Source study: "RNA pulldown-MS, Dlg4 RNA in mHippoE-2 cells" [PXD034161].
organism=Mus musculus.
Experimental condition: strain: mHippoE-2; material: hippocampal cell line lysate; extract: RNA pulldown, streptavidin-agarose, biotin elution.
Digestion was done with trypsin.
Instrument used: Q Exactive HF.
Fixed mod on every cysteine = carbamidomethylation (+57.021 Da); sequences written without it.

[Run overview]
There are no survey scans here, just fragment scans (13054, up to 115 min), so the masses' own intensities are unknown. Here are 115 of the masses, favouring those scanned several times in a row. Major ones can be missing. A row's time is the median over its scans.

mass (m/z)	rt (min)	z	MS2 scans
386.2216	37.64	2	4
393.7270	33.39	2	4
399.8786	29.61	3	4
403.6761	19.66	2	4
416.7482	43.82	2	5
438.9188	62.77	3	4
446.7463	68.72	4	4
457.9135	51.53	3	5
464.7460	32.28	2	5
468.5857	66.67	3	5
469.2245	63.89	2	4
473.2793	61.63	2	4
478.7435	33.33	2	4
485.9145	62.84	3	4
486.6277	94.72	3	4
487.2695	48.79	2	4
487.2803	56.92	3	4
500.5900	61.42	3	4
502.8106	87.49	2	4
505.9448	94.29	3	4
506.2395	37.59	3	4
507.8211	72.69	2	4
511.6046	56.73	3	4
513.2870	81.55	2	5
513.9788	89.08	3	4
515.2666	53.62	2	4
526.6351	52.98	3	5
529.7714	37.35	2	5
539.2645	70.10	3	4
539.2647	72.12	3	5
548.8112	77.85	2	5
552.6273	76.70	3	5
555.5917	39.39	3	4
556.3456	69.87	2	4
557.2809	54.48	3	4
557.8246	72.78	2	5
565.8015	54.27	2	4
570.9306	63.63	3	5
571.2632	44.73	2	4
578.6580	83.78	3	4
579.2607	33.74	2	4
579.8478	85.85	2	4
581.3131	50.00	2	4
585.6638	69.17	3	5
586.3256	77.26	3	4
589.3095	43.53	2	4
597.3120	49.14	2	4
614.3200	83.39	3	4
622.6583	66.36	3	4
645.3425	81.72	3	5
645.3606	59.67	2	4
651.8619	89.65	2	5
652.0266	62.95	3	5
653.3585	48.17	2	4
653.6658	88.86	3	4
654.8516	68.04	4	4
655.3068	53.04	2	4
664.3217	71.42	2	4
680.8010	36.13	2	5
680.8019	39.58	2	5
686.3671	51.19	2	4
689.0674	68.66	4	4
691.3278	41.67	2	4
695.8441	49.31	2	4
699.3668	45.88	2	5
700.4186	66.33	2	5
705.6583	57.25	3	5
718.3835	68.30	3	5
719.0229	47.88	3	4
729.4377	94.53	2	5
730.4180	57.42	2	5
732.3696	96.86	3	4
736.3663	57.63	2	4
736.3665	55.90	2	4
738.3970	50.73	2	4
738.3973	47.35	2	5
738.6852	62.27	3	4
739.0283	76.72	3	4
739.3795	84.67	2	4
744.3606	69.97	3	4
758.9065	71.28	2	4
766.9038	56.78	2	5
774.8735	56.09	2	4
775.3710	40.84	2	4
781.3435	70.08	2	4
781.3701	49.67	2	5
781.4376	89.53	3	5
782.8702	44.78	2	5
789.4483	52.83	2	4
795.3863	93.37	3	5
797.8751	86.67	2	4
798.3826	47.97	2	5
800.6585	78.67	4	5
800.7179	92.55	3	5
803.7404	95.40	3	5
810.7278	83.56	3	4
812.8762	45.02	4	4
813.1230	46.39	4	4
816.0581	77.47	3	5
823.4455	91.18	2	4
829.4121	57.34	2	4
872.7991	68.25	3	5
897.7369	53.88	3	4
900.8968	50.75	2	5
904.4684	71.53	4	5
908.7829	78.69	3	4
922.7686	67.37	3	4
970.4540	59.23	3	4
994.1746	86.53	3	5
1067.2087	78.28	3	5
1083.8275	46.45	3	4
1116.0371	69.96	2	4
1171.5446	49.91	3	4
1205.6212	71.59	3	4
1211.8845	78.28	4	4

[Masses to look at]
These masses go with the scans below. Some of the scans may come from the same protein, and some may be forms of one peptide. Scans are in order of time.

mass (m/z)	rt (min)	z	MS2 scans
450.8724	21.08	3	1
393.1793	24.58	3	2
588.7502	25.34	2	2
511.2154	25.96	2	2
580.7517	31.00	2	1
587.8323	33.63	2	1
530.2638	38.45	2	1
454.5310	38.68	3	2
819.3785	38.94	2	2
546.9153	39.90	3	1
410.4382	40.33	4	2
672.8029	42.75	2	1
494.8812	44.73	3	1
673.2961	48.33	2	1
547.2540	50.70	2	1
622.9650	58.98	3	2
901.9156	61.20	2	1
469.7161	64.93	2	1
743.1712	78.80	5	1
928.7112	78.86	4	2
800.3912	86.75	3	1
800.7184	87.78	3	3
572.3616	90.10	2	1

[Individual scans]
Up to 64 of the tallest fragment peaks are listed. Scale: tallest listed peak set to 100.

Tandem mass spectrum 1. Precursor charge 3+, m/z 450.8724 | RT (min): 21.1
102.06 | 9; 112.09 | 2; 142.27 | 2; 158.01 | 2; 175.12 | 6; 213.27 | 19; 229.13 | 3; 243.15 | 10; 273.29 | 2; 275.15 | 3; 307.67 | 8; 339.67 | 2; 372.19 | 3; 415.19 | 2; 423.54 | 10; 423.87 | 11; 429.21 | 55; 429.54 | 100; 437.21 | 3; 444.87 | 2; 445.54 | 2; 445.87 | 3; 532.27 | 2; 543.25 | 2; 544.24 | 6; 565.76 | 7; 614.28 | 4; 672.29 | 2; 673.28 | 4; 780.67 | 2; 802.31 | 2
Assignment: RQ[Deamidated]EEEEAM[Oxidation]RR (0.80)
Interpreted peaks: Imm-E 102.06, Imm-R-NH3 112.09, y1 175.12, y4-CH4SO²⁺ 243.15, y4²⁺ 275.15, y5-CH4SO²⁺ 307.67, y5²⁺ 339.67, b3 415.19, p-CH4SO³⁺ 429.54, p-H2O³⁺ 444.87, y4-NH3 532.27, b4 544.24, b5 673.28, b6 802.31

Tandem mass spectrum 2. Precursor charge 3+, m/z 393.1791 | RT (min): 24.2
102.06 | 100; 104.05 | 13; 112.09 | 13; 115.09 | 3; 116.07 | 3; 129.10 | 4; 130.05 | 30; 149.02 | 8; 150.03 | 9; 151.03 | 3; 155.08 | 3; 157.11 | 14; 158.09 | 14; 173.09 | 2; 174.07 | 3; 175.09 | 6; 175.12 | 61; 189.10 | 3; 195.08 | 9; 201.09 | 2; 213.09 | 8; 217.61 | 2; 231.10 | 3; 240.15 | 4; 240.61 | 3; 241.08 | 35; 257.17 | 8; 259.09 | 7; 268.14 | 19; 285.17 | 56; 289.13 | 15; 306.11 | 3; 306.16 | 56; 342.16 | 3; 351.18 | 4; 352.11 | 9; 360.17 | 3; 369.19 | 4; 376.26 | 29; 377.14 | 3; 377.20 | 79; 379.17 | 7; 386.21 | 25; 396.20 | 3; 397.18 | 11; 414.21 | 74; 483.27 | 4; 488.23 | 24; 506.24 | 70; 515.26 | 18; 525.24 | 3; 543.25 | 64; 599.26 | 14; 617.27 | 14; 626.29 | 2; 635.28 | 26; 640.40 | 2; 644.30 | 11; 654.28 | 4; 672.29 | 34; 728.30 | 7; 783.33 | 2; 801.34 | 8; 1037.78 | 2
Assignment: RQEEEEAMR (0.99)
Interpreted peaks: Imm-E 102.06, Imm-M 104.05, Imm-R-NH3 112.09, y1-H2O 157.11, y1-NH3 158.09, internal EA-CO 173.09, y1 175.12, y3²⁺ 189.10, internal EA 201.09, internal EE-CO 231.10, internal EE-H2O 241.08, a2 257.17, internal EE 259.09, b2-NH3 268.14, b2 285.17, y2-NH3 289.13, y2 306.16, y3-NH3 360.17, y3 377.20, a3 386.21, b3-H2O 396.20, b3-NH3 397.18, b3 414.21, y4-H2O 488.23, y4 506.24, a4 515.26, b4-H2O 525.24, b4 543.25, y5-H2O 617.27, y5 635.28, a5 644.30, b5-H2O 654.28, b5 672.29, b6-H2O 783.33, b6 801.34

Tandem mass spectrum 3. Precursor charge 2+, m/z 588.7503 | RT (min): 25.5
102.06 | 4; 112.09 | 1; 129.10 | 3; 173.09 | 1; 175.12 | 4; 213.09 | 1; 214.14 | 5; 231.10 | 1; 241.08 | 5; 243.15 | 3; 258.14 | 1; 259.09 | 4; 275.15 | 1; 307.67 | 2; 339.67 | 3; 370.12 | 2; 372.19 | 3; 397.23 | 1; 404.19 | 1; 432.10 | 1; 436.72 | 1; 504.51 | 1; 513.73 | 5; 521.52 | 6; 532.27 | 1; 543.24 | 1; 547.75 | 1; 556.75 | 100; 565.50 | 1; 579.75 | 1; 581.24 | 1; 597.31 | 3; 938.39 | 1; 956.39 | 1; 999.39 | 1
Assignment: [Gln->pyro-Glu]-QEEEEAM[Oxidation]RR (0.90)
Interpreted peaks: Imm-E 102.06, Imm-R-NH3 112.09, y1 175.12, a2 213.09, b2 241.08, y4-CH4SO²⁺ 243.15, y4²⁺ 275.15, y5-CH4SO²⁺ 307.67, y5²⁺ 339.67, b3 370.12, y6-CH4SO²⁺ 372.19, y6²⁺ 404.19, y4-NH3 532.27, p-CH4SO²⁺ 556.75, p-H2O²⁺ 579.75, b8-CH4SO 938.39

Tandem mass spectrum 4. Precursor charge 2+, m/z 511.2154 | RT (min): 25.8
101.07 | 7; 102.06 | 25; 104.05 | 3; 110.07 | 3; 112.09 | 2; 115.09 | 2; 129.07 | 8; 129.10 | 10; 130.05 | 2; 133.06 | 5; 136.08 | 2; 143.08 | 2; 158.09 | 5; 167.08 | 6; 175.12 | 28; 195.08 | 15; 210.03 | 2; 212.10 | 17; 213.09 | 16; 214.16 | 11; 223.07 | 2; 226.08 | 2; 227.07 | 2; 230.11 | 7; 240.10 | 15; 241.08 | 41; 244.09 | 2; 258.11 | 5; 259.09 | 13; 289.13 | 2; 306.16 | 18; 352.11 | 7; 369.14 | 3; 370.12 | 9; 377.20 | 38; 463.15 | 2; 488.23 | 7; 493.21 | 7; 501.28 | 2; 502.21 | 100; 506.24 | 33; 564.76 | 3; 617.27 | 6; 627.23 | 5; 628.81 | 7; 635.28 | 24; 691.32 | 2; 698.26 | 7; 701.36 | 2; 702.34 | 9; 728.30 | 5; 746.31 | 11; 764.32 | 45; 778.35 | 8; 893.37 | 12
Against scan 2, the neutral mass is about 156.10 Da lighter. The peaks in common include that scan's y1, y2, y3, y4 and y5. Shifted by that mass: that scan's b3 to 258.11 (b2 here).
Assignment: QEEEEAMR (0.99)
Interpreted peaks: a1 101.07, Imm-E 102.06, Imm-M 104.05, Imm-R-NH3 112.09, y1-NH3 158.09, y1 175.12, a2 230.11, b2-H2O 240.10, b2-NH3 241.08, b2 258.11, internal EE 259.09, y2-NH3 289.13, y2 306.16, b3-H2O 369.14, b3-NH3 370.12, y3 377.20, y4-H2O 488.23, p-H2O²⁺ 502.21, y4 506.24, y5-H2O 617.27, b5-H2O 627.23, y5 635.28, b6-H2O 698.26, y6-H2O 746.31, y6 764.32, y7 893.37

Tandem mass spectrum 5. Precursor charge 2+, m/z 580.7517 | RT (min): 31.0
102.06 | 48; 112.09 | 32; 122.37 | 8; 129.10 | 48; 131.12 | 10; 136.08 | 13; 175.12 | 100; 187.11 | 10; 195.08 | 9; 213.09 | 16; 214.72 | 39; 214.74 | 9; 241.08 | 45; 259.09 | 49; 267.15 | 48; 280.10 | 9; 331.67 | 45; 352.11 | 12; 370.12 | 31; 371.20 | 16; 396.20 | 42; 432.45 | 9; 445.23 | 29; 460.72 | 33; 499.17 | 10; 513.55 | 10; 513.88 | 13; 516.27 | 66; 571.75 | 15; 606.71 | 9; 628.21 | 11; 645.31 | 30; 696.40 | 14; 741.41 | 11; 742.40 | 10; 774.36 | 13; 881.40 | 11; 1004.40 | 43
Relative to scan 3, this peptide measures about 16.00 Da lighter. The peaks in common include that scan's b2, b3 and y1. Moved by the same mass, divided by the ion's charge: scan 3's y4²⁺ to 267.15, y5²⁺ to 331.67, y6²⁺ to 396.20.
Assignment: [Gln->pyro-Glu]-QEEEEAMRR (0.98)
Interpreted peaks: Imm-E 102.06, Imm-R-NH3 112.09, y1 175.12, a2 213.09, b2 241.08, internal EE 259.09, y4²⁺ 267.15, y5²⁺ 331.67, b3-H2O 352.11, b3 370.12, y6²⁺ 396.20, y3-NH3 445.23, y7²⁺ 460.72, b4 499.17, y4-NH3 516.27, p-H2O²⁺ 571.75, b5 628.21, y5-NH3 645.31, y6-NH3 774.36

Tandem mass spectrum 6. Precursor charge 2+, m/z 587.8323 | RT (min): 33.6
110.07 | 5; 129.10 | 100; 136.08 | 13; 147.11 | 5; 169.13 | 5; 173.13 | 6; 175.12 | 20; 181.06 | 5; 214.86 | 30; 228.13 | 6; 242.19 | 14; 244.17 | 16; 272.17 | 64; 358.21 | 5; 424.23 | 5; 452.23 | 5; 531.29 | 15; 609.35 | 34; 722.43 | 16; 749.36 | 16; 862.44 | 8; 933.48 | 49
Assignment: LKAINNYNPK (0.99)
Interpreted peaks: y1-H2O 129.10, Imm-Y 136.08, y1 147.11, b2 242.19, y2 244.17, y3 358.21, y9²⁺ 531.29, y6 749.36, y7 862.44, y8 933.48

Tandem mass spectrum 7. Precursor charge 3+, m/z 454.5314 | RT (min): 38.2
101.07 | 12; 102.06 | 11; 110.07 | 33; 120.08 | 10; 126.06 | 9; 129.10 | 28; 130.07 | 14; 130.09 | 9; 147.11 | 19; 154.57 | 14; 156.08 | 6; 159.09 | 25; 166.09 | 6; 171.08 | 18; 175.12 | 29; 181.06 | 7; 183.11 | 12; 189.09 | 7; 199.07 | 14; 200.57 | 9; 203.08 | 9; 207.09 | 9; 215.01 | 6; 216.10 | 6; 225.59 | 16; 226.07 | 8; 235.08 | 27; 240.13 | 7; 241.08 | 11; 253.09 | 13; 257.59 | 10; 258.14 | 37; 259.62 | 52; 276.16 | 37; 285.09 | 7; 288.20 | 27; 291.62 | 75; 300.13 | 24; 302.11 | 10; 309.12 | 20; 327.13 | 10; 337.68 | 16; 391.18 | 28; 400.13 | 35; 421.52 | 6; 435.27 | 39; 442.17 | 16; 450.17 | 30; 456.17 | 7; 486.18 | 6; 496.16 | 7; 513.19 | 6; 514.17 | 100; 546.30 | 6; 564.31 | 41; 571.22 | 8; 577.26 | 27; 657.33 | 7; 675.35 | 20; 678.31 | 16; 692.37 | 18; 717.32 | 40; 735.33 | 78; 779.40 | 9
Assignment: HN[Deamidated]M[Oxidation]NIGTWDEK (0.98)
Interpreted peaks: Imm-E 102.06, Imm-H 110.07, y1-H2O 129.10, y1-NH3 130.09, y1 147.11, Imm-W 159.09, b3²⁺ 200.57, b2 253.09, b4²⁺ 257.59, y2-H2O 258.14, y2 276.16, internal WD 302.11, y3 391.18, b3 400.13, b4-CH4SO 450.17, a4 486.18, b4-H2O 496.16, b4 514.17, y4 577.26, y5 678.31, y6-H2O 717.32, y6 735.33

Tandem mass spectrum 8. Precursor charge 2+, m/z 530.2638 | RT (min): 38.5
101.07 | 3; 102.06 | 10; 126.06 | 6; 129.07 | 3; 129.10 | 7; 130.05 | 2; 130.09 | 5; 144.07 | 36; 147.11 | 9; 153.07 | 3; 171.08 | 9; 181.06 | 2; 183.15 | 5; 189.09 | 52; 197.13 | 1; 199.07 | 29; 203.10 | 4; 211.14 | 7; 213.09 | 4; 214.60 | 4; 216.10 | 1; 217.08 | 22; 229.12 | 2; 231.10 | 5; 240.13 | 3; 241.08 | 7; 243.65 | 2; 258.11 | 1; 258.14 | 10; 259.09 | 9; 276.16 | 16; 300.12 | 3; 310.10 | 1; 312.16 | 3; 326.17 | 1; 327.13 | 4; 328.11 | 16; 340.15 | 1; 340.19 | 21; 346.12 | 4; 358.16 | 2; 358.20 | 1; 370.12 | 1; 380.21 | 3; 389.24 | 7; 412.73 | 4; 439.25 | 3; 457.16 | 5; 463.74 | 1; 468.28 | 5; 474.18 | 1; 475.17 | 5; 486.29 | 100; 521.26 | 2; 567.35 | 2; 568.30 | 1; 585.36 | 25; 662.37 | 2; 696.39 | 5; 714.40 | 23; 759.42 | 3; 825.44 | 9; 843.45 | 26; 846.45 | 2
Assignment: DTQ[Deamidated]EVPLEK (0.99)
Interpreted peaks: Imm-E 102.06, y1-H2O 129.10, y1-NH3 130.09, y1 147.11, internal PL-CO 183.15, a2 189.09, internal VP 197.13, b2-H2O 199.07, internal TQ[Deamidated]-CO 203.10, internal PL 211.14, internal TQ[Deamidated]-H2O 213.09, b2 217.08, internal EV 229.12, internal TQ[Deamidated] 231.10, internal Q[Deamidated]E-H2O 241.08, y4²⁺ 243.65, y2-H2O 258.14, internal Q[Deamidated]E 259.09, y2 276.16, internal EVP 326.17, b3-H2O 328.11, internal Q[Deamidated]EV-H2O 340.15, internal PLE 340.19, b3 346.12, internal Q[Deamidated]EV 358.16, y3 389.24, internal EVPL 439.25, b4-H2O 457.16, y8-H2O²⁺ 463.74, y4-H2O 468.28, b4 475.17, y4 486.29, p-H2O²⁺ 521.26, y5-H2O 567.35, y5 585.36, y6-H2O 696.39, y6 714.40, y7-H2O 825.44, y7 843.45

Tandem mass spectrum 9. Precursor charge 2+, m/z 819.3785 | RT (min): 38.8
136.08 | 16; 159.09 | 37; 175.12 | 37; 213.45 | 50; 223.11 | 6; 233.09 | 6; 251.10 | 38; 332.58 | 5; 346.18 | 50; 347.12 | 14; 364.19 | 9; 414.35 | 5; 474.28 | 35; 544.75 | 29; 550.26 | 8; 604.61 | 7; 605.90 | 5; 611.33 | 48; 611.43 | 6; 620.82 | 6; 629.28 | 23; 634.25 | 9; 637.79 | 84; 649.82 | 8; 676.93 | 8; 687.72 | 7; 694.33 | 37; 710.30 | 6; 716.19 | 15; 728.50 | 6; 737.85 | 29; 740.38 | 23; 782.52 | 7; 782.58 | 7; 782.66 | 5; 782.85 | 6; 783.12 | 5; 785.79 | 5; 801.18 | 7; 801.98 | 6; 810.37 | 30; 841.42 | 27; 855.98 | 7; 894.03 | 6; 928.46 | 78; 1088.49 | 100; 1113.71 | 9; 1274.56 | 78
Assignment: YSIWCSTEHGNKR (0.99)
Interpreted peaks: Imm-Y 136.08, Imm-W 159.09, y1 175.12, a2 223.11, b2-H2O 233.09, b2 251.10, b3-H2O 346.18, internal WC 347.12, b3 364.19, y4 474.28, y9²⁺ 544.75, b4 550.26, y5 611.33, y10-NH3²⁺ 629.28, y10²⁺ 637.79, y11²⁺ 694.33, b5 710.30, y12²⁺ 737.85, y6 740.38, p-H2O²⁺ 810.37, y7 841.42, y8 928.46, y9 1088.49, y10 1274.56

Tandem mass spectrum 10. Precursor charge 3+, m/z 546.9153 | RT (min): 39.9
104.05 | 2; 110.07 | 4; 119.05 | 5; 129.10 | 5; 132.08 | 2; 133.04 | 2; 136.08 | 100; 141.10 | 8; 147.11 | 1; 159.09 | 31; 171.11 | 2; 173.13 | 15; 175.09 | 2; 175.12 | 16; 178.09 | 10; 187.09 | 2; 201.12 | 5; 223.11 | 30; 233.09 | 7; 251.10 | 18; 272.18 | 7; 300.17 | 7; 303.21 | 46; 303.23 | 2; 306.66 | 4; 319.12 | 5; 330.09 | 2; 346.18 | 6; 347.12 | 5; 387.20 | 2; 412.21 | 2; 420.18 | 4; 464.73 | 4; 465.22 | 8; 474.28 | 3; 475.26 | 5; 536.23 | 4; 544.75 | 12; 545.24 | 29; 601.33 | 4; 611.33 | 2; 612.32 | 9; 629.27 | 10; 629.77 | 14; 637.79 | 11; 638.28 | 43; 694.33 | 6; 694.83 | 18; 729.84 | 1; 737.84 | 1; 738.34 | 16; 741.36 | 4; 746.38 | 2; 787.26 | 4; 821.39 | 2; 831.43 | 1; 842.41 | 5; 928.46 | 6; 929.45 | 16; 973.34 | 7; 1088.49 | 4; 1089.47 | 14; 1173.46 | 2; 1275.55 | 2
Against scan 9, the neutral mass is about 0.98 Da heavier. The peaks in common include that scan's b2 and y1. Shifted by that mass: scan 9's y4 to 475.26, y5 to 612.32, y6 to 741.36, y7 to 842.41, y8 to 929.45.
Assignment: YSIWCSTEHGN[Deamidated]KR (0.99)
Interpreted peaks: Imm-H 110.07, Imm-C(cam) 133.04, Imm-Y 136.08, Imm-W 159.09, internal SI-CO 173.13, y1 175.12, internal SI 201.12, a2 223.11, b2-H2O 233.09, b2 251.10, internal IW-CO 272.18, internal IW 300.17, y2 303.21, y5²⁺ 306.66, internal WC-CO 319.12, b3-H2O 346.18, internal WC 347.12, internal SIW 387.20, y8²⁺ 465.22, y4 475.26, y9-H2O²⁺ 536.23, y9²⁺ 545.24, y5 612.32, y10-H2O²⁺ 629.27, y10-NH3²⁺ 629.77, y10²⁺ 638.28, y11²⁺ 694.83, y12²⁺ 738.34, y6 741.36, y7 842.41, y8 929.45, y9 1089.47, y10 1275.55

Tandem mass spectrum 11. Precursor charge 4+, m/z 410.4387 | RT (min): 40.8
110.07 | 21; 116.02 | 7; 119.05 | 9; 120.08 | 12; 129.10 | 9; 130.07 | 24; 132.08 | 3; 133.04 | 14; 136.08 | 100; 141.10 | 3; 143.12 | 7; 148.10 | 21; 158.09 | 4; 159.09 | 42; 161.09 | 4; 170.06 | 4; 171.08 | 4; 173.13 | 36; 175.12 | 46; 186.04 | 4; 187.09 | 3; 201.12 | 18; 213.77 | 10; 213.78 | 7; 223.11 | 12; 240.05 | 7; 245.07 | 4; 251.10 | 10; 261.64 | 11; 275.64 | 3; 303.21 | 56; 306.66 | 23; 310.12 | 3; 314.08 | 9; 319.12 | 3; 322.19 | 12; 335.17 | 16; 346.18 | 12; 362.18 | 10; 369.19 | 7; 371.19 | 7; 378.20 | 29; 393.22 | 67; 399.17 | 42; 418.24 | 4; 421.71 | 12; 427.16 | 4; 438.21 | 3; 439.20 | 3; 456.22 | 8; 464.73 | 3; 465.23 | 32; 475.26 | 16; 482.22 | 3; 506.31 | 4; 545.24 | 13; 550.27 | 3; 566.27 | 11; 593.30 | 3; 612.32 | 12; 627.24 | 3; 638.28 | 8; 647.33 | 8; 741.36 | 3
Same neutral mass as scan 10, in a different charge state. The peaks in common include that scan's y2, y4, y5, y5²⁺, y6, y8²⁺, y9²⁺ and y10²⁺.
Assignment: YSIWCSTEHGN[Deamidated]KR (0.99)
Interpreted peaks: Imm-H 110.07, Imm-C(cam) 133.04, Imm-Y 136.08, y1-NH3 158.09, y4³⁺ 159.09, internal SI-CO 173.13, y1 175.12, internal SI 201.12, a2 223.11, b2 251.10, y2 303.21, y5²⁺ 306.66, internal HGN[Deamidated] 310.12, b3-H2O 346.18, y6-H2O²⁺ 362.18, y6²⁺ 371.19, y3 418.24, y7²⁺ 421.71, internal HGN[Deamidated]K 438.21, y8-H2O²⁺ 456.22, y8²⁺ 465.23, y4 475.26, y9²⁺ 545.24, b4 550.27, y5 612.32, y10²⁺ 638.28, y6 741.36

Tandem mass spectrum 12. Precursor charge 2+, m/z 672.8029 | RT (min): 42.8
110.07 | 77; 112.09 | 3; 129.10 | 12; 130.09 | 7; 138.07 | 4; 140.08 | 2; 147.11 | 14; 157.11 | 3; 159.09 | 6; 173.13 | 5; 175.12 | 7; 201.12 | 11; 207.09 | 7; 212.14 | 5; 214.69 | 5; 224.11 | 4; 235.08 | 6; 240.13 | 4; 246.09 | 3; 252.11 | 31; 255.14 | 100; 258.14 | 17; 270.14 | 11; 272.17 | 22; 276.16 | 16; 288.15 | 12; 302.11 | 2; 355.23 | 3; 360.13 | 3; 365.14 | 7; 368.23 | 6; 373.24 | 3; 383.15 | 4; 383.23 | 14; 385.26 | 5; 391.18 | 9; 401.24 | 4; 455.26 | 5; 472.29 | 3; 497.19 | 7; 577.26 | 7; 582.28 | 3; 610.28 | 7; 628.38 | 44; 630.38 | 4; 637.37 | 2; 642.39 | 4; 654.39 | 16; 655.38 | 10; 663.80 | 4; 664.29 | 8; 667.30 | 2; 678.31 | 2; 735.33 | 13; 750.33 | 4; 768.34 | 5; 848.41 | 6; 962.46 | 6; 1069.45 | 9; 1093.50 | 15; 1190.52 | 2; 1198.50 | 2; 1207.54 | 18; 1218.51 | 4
Relative to scan 7, this peptide measures about 16.98 Da lighter. Recurring here: that scan's y1, y2, y3, y4, y5 and y6. Shifted by that mass: scan 7's b3 to 383.15, b4 to 497.19.
Assignment: HNMNIGTWDEK (0.99)
Interpreted peaks: Imm-H 110.07, y1-H2O 129.10, y1-NH3 130.09, y1 147.11, Imm-W 159.09, a2 224.11, b2-NH3 235.08, internal NM 246.09, b2 252.11, y2-H2O 258.14, y2 276.16, internal WD 302.11, internal NMN 360.13, b3-H2O 365.14, b3 383.15, y3 391.18, b4 497.19, y4 577.26, a5 582.28, b5 610.28, p-H2O²⁺ 663.80, p-NH3²⁺ 664.29, b6 667.30, y5 678.31, y6 735.33, b7-H2O 750.33, b7 768.34, y7 848.41, y8 962.46, b9 1069.45, y9 1093.50, y10-NH3 1190.52, b10 1198.50, y10 1207.54

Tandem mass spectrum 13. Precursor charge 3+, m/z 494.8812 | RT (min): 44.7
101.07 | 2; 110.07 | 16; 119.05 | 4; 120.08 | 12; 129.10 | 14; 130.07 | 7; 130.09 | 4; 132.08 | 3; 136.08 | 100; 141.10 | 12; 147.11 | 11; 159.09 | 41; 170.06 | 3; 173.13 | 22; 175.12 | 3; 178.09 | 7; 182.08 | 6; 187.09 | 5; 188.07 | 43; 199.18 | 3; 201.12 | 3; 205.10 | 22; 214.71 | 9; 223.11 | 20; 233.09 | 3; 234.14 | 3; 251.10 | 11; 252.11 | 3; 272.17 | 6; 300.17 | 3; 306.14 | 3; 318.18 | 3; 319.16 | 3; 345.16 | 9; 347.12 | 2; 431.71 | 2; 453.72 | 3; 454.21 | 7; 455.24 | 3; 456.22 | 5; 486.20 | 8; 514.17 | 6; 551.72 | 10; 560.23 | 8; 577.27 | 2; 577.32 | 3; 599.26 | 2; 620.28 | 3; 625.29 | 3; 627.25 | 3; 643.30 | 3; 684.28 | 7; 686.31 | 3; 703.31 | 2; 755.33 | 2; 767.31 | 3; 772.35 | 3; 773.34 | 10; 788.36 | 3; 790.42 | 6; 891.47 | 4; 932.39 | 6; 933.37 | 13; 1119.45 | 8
Against scan 10, this peptide measures about 156.10 Da lighter. The peaks in common include scan 10's b2. Moved by the same mass: that scan's y2 to 147.11 (y1 here), y4 to 319.16 (y3 here), y5 to 456.22 (y4 here), y7 to 686.31 (y6 here), y8 to 773.34 (y7 here).
Assignment: YSIWCSTEHGN[Deamidated]K (0.95)
Interpreted peaks: Imm-H 110.07, y1-H2O 129.10, y1-NH3 130.09, Imm-Y 136.08, y1 147.11, Imm-W 159.09, internal SI-CO 173.13, internal SI 201.12, a2 223.11, b2-H2O 233.09, b2 251.10, internal IW-CO 272.17, internal IW 300.17, y3 319.16, internal WC 347.12, y4 456.22, y9-NH3²⁺ 551.72, y9²⁺ 560.23, y6 686.31, y7-H2O 755.33, y7 773.34, y8 933.37, y9 1119.45

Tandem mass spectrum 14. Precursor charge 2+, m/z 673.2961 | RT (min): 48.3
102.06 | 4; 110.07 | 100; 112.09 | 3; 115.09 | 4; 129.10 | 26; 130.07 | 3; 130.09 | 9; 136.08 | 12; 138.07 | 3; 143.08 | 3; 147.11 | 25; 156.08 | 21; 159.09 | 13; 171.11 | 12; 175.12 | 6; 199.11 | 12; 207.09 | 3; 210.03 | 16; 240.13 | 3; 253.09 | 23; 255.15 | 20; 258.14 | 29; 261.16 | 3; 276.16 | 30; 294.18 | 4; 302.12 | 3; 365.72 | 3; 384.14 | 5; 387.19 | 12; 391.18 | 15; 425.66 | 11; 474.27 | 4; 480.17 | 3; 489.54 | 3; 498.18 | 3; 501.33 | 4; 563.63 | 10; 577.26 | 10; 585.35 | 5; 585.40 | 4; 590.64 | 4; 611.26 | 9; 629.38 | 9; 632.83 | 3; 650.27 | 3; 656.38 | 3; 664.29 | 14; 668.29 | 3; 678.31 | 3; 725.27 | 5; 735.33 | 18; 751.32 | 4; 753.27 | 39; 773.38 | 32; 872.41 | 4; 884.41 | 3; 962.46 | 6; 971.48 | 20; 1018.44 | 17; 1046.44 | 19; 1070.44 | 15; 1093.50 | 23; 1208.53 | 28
Against scan 12, this peptide measures about 0.99 Da heavier. The peaks in common include scan 12's y1, y2, y3, y4, y5, y6, y8 and y9. Shifted by that mass: scan 12's b2 to 253.09, b3 to 384.14, b4 to 498.18, b5 to 611.26, b6 to 668.29.
Assignment: HN[Deamidated]MNIGTWDEK (0.99)
Interpreted peaks: Imm-E 102.06, Imm-H 110.07, y1-H2O 129.10, y1-NH3 130.09, y1 147.11, Imm-W 159.09, internal IG 171.11, b2 253.09, y2-H2O 258.14, y2 276.16, internal WD 302.12, b3 384.14, y3 391.18, b4-H2O 480.17, b4 498.18, y4 577.26, b5 611.26, b6-H2O 650.27, p-H2O²⁺ 664.29, b6 668.29, y5 678.31, y6 735.33, b7-H2O 751.32, y8 962.46, b9 1070.44, y9 1093.50, y10 1208.53

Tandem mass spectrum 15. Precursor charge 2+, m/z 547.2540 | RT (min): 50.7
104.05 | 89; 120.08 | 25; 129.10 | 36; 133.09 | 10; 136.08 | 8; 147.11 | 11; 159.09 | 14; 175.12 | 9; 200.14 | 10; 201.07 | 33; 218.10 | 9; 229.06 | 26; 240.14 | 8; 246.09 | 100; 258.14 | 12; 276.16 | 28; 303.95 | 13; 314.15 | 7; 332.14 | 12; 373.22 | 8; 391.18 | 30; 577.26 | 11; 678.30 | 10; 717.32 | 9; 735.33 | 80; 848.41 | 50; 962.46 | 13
Relative to scan 12, this peptide measures about 251.10 Da lighter. The peaks in common include that scan's y1, y2, y3, y4, y5, y6, y7 and y8. Moved by the same mass: scan 12's b4 to 246.09 (b2 here).
Assignment: MNIGTWDEK (0.99)
Interpreted peaks: Imm-M 104.05, y1-H2O 129.10, y1 147.11, Imm-W 159.09, a2 218.10, b2-NH3 229.06, b2 246.09, y2-H2O 258.14, y2 276.16, y3 391.18, y4 577.26, y5 678.30, y6-H2O 717.32, y6 735.33, y7 848.41, y8 962.46

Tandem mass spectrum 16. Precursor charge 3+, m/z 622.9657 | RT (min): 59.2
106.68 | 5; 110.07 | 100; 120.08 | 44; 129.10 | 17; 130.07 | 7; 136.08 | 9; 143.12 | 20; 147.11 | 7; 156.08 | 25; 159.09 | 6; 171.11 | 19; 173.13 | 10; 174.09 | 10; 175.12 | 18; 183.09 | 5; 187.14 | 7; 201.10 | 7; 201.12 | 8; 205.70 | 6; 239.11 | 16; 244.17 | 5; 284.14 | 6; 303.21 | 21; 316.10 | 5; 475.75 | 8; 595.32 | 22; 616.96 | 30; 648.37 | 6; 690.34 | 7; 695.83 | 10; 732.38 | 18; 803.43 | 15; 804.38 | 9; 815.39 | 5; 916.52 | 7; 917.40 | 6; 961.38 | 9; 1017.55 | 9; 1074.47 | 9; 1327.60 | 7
Assignment: HTTSIFDDFAHYEKR (0.99)
Interpreted peaks: Imm-H 110.07, Imm-F 120.08, Imm-Y 136.08, internal SI-CO 173.13, y1 175.12, internal SI 201.12, b2 239.11, y2 303.21, y7²⁺ 475.75, y4 595.32, p-H2O³⁺ 616.96, y5 732.38, b8 917.40, y10 1327.60

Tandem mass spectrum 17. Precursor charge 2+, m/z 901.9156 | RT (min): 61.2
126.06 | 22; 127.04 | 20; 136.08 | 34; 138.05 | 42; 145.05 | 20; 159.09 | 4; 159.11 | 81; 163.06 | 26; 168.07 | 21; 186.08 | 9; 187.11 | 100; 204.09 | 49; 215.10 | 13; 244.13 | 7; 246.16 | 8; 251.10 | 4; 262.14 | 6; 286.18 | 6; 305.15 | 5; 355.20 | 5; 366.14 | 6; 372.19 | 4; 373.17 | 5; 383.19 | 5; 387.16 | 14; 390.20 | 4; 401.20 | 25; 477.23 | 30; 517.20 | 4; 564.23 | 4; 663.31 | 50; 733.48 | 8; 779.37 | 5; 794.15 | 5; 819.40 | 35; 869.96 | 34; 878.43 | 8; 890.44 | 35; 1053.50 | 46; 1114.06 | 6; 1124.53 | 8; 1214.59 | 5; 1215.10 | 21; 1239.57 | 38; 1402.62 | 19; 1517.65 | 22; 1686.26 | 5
Assignment: SVVDYN[Deamidated]AYAGVWSQDK (0.99)
Interpreted peaks: Imm-Y 136.08, Imm-W 159.09, a2 159.11, b2 187.11, internal VD 215.10, y2-H2O 244.13, y2 262.14, b3 286.18, y3-H2O 372.19, y3-NH3 373.17, b4-H2O 383.19, y3 390.20, b4 401.20, y4 477.23, internal WSQD 517.20, y5 663.31, y7 819.40, y8 890.44, y9 1053.50, y10 1124.53, y11 1239.57, y12 1402.62, y13 1517.65

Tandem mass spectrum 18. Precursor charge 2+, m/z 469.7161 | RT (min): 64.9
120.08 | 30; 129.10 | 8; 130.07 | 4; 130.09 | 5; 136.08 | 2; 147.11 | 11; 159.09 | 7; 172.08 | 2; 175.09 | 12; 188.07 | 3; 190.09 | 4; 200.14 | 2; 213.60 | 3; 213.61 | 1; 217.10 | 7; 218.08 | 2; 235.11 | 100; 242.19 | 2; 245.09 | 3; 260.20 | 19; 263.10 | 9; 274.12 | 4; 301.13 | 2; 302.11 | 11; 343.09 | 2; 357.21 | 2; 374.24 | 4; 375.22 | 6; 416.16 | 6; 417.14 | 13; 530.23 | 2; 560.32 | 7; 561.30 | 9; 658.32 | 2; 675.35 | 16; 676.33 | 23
Assignment: DFDWN[Deamidated]LK (0.95)
Interpreted peaks: Imm-F 120.08, y1-H2O 129.10, y1-NH3 130.09, y1 147.11, Imm-W 159.09, a2 235.11, y2-H2O 242.19, b2-H2O 245.09, y2 260.20, b2 263.10, internal DW-CO 274.12, internal DW 302.11, y3-H2O 357.21, y3 375.22, internal DWN[Deamidated] 417.14, internal DWN[Deamidated]L 530.23, y4 561.30, y5-H2O 658.32, y5 676.33

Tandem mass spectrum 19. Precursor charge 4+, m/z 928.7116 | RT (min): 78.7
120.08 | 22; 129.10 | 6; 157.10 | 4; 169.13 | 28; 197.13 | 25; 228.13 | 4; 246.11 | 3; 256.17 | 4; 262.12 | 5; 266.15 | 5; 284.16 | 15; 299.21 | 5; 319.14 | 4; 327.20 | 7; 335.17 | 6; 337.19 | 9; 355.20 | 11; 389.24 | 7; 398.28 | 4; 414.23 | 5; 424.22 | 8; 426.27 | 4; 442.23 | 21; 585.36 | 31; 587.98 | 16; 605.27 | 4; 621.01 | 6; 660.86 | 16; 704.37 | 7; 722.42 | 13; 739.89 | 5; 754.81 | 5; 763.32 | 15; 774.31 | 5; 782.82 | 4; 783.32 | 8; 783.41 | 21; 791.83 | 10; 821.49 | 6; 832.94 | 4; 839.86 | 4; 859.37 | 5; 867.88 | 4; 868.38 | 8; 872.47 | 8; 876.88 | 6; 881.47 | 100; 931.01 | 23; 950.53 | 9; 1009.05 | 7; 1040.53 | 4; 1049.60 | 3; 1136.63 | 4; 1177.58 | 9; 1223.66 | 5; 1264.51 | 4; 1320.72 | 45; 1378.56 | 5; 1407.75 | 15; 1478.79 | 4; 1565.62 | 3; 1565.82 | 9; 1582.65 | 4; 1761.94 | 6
Assignment: GTGFNQNNGTGSENFGLGVVPVSASPSSVEVHPVLEK (0.99)
Interpreted peaks: Imm-F 120.08, y1-H2O 129.10, internal GV 157.10, internal VP-CO 169.13, internal VP 197.13, internal GLG 228.13, internal TGS 246.11, internal GVV 256.17, internal FN 262.12, internal PVS-H2O 266.15, internal PVS 284.16, internal GFN 319.14, internal GLGV 327.20, internal PVSA 355.20, y3 389.24, internal PVSAS 442.23, y5 585.36, y17³⁺ 587.98, b6 605.27, y18³⁺ 621.01, y12²⁺ 660.86, y13²⁺ 704.37, y6 722.42, y14²⁺ 739.89, y15²⁺ 783.41, y7 821.49, y16²⁺ 832.94, y17-H2O²⁺ 872.47, y17²⁺ 881.47, y18²⁺ 931.01, y8 950.53, y20²⁺ 1009.05, y9 1049.60, y10 1136.63, y11 1223.66, b13 1264.51, y12 1320.72, b14 1378.56, y13 1407.75, y14 1478.79, b16-NH3 1565.62, y15 1565.82, b16 1582.65, y17 1761.94

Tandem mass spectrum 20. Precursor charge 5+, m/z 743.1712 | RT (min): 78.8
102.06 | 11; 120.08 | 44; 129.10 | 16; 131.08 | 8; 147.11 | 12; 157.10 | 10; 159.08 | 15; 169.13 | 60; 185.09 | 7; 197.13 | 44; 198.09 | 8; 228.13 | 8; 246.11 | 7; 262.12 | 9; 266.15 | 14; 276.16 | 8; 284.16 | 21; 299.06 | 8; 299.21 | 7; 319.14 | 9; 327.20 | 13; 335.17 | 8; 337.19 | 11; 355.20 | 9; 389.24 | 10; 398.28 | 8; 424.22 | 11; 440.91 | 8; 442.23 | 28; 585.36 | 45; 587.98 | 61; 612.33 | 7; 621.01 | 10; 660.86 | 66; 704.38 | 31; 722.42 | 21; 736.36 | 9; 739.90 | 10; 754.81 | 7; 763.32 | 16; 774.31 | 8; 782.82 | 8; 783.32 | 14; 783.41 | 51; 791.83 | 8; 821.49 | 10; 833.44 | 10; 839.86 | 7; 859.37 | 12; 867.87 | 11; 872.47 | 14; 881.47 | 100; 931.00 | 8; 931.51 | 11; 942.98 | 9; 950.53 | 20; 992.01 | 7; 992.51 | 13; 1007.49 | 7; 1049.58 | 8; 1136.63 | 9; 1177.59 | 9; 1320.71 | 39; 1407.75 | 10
The same neutral mass as scan 19, at another charge and at about the same time. Shared peaks include that scan's y13, y13²⁺, y14²⁺, y15²⁺, y17²⁺, y17³⁺, y18²⁺ and y18³⁺.
Assignment: GTGFNQNNGTGSENFGLGVVPVSASPSSVEVHPVLEK (0.90)
Interpreted peaks: Imm-E 102.06, Imm-F 120.08, y1-H2O 129.10, a2 131.08, y1 147.11, internal GV 157.10, b2 159.08, internal VP-CO 169.13, internal SP 185.09, internal VP 197.13, b3-H2O 198.09, internal GLG 228.13, internal TGS 246.11, internal FN 262.12, internal PVS-H2O 266.15, y2 276.16, internal PVS 284.16, internal GFN 319.14, internal GLGV 327.20, internal PVSA 355.20, y3 389.24, y12³⁺ 440.91, internal PVSAS 442.23, y5 585.36, y17³⁺ 587.98, y11²⁺ 612.33, y18³⁺ 621.01, y12²⁺ 660.86, y13²⁺ 704.38, y6 722.42, y14²⁺ 739.90, y15²⁺ 783.41, y7 821.49, y17-H2O²⁺ 872.47, y17²⁺ 881.47, y18²⁺ 931.00, y18²⁺ M+1 931.51, y8 950.53, y10 1136.63, y12 1320.71, y13 1407.75

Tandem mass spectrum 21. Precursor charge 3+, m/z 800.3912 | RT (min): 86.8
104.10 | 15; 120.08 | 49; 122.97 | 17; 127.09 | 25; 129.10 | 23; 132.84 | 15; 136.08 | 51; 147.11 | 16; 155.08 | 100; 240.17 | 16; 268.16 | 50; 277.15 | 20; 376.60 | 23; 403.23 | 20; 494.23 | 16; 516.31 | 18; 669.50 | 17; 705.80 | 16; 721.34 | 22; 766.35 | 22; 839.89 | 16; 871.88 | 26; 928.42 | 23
Assignment: GPLYLLFSVNGSGHFCGVAEM[Oxidation]K (0.90)
Interpreted peaks: Imm-F 120.08, a2 127.09, y1-H2O 129.10, Imm-Y 136.08, y1 147.11, b2 155.08, a3 240.17, b3 268.16, internal LY 277.15, y4 494.23, y16-CH4SO²⁺ 839.89, y16²⁺ 871.88, y17²⁺ 928.42

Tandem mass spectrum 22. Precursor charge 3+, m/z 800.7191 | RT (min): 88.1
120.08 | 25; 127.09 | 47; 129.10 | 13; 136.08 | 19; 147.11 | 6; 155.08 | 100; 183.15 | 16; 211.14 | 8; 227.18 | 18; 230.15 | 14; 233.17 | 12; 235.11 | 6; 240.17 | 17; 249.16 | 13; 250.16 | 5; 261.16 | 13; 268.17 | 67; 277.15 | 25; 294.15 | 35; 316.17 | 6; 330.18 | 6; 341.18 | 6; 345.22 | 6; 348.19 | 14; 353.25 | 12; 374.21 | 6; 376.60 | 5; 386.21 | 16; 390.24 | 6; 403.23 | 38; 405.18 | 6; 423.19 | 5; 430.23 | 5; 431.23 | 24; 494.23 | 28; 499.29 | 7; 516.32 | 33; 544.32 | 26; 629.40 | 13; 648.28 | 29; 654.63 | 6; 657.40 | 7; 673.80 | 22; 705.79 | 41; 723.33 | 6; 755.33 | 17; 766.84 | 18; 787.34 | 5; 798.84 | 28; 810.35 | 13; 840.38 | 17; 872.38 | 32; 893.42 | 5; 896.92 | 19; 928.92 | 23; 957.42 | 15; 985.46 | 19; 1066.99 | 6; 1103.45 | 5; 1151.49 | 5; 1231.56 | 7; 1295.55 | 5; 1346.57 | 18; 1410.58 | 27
Against scan 21, this peptide measures about 0.98 Da heavier. The peaks in common include scan 21's b2, b3, y1 and y4. Moved by the same mass, divided by the ion's charge: that scan's y16²⁺ to 872.38, y17²⁺ to 928.92.
Assignment: GPLYLLFSVN[Deamidated]GSGHFCGVAEM[Oxidation]K (0.99)
Interpreted peaks: Imm-F 120.08, a2 127.09, y1-H2O 129.10, Imm-Y 136.08, y1 147.11, b2 155.08, internal PL-CO 183.15, internal PL 211.14, internal LL 227.18, y2-CH4SO 230.15, internal LF-CO 233.17, internal FS 235.11, a3 240.17, internal LY-CO 249.16, b3-H2O 250.16, internal LF 261.16, b3 268.17, internal LY 277.15, y2 294.15, internal LFS-H2O 330.18, internal LFS 348.19, internal PLY 374.21, internal LYL 390.24, a4 403.23, y3-H2O 405.18, y3 423.19, y4-CH4SO 430.23, b4 431.23, y4 494.23, a5 516.32, b5 544.32, a6 629.40, y12²⁺ 648.28, b6 657.40, y13-CH4SO²⁺ 673.80, y13²⁺ 705.79, y14-CH4SO²⁺ 723.33, y14²⁺ 755.33, y15-CH4SO²⁺ 766.84, y15²⁺ 798.84, y7 810.35, y16-CH4SO²⁺ 840.38, y16²⁺ 872.38, y8-CH4SO 893.42, y17-CH4SO²⁺ 896.92, y17²⁺ 928.92, y8 957.42, y18²⁺ 985.46, y19²⁺ 1066.99, y10 1151.49, y12-CH4SO 1231.56, y12 1295.55, y13-CH4SO 1346.57, y13 1410.58

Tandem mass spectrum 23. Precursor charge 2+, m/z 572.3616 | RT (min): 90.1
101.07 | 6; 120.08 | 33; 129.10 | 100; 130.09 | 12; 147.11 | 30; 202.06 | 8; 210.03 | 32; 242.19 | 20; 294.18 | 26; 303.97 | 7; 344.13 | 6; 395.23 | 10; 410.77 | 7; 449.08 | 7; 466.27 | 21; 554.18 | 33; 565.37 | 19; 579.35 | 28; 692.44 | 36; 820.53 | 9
Assignment: [Gln->pyro-Glu]-QVLKIIATFK (0.99)
Interpreted peaks: Imm-Q 101.07, Imm-F 120.08, y1-H2O 129.10, y1-NH3 130.09, y1 147.11, internal LK 242.19, y2 294.18, y3 395.23, y7²⁺ 410.77, y4 466.27, b5 565.37, y5 579.35, y6 692.44, y7 820.53

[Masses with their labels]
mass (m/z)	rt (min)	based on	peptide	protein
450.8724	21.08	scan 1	RQ[Deamidated]EEEEAM[Oxidation]RR (uncertain)	Ythdf3, if the peptide is right
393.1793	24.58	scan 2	RQEEEEAMR	Ythdf3
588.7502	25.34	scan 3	[Gln->pyro-Glu]-QEEEEAM[Oxidation]RR	Ythdf3
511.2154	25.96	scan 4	QEEEEAMR	Ythdf3
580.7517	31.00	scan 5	[Gln->pyro-Glu]-QEEEEAMRR	Ythdf3
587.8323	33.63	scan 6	LKAINNYNPK	Ythdf3
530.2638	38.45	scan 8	DTQ[Deamidated]EVPLEK	Ythdf3 (or a close relative)
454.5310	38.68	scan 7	HN[Deamidated]M[Oxidation]NIGTWDEK	Ythdf3
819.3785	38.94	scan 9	YSIWCSTEHGNKR	Ythdf3 (or a close relative)
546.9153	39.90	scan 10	YSIWCSTEHGN[Deamidated]KR	Ythdf3 (or a close relative)
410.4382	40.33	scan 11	YSIWCSTEHGN[Deamidated]KR	Ythdf3 (or a close relative)
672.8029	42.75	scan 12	HNMNIGTWDEK	Ythdf3
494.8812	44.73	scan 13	YSIWCSTEHGN[Deamidated]K	Ythdf3 (or a close relative)
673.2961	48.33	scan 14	HN[Deamidated]MNIGTWDEK	Ythdf3
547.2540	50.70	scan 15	MNIGTWDEK	Ythdf3
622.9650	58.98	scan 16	HTTSIFDDFAHYEKR	Ythdf3
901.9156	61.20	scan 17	SVVDYN[Deamidated]AYAGVWSQDK	Ythdf3
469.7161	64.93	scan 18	DFDWN[Deamidated]LK	Ythdf3 (or a close relative)
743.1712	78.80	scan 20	GTGFNQNNGTGSENFGLGVVPVSASPSSVEVHPVLEK	Ythdf3
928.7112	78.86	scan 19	GTGFNQNNGTGSENFGLGVVPVSASPSSVEVHPVLEK	Ythdf3
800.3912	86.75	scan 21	GPLYLLFSVNGSGHFCGVAEM[Oxidation]K	Ythdf3
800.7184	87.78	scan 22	GPLYLLFSVN[Deamidated]GSGHFCGVAEM[Oxidation]K	Ythdf3
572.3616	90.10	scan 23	[Gln->pyro-Glu]-QVLKIIATFK	Ythdf3

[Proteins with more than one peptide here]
- Scans 2, 3, 4, 5, 6, 7, 8, 9, 10, 11, 12, 13, 14, 15, 16, 17, 18, 19, 20, 21, 22 and 23: 15 peptides of YTH domain-containing family protein 3 (Ythdf3, Q8BYK6). These scans cover residues 272-282, 361-414, 435-447, 459-496, 534-542 and 545-578 of its 585 residues. 4 of the peptides could also come from a close relative. Scan 1 may belong here too.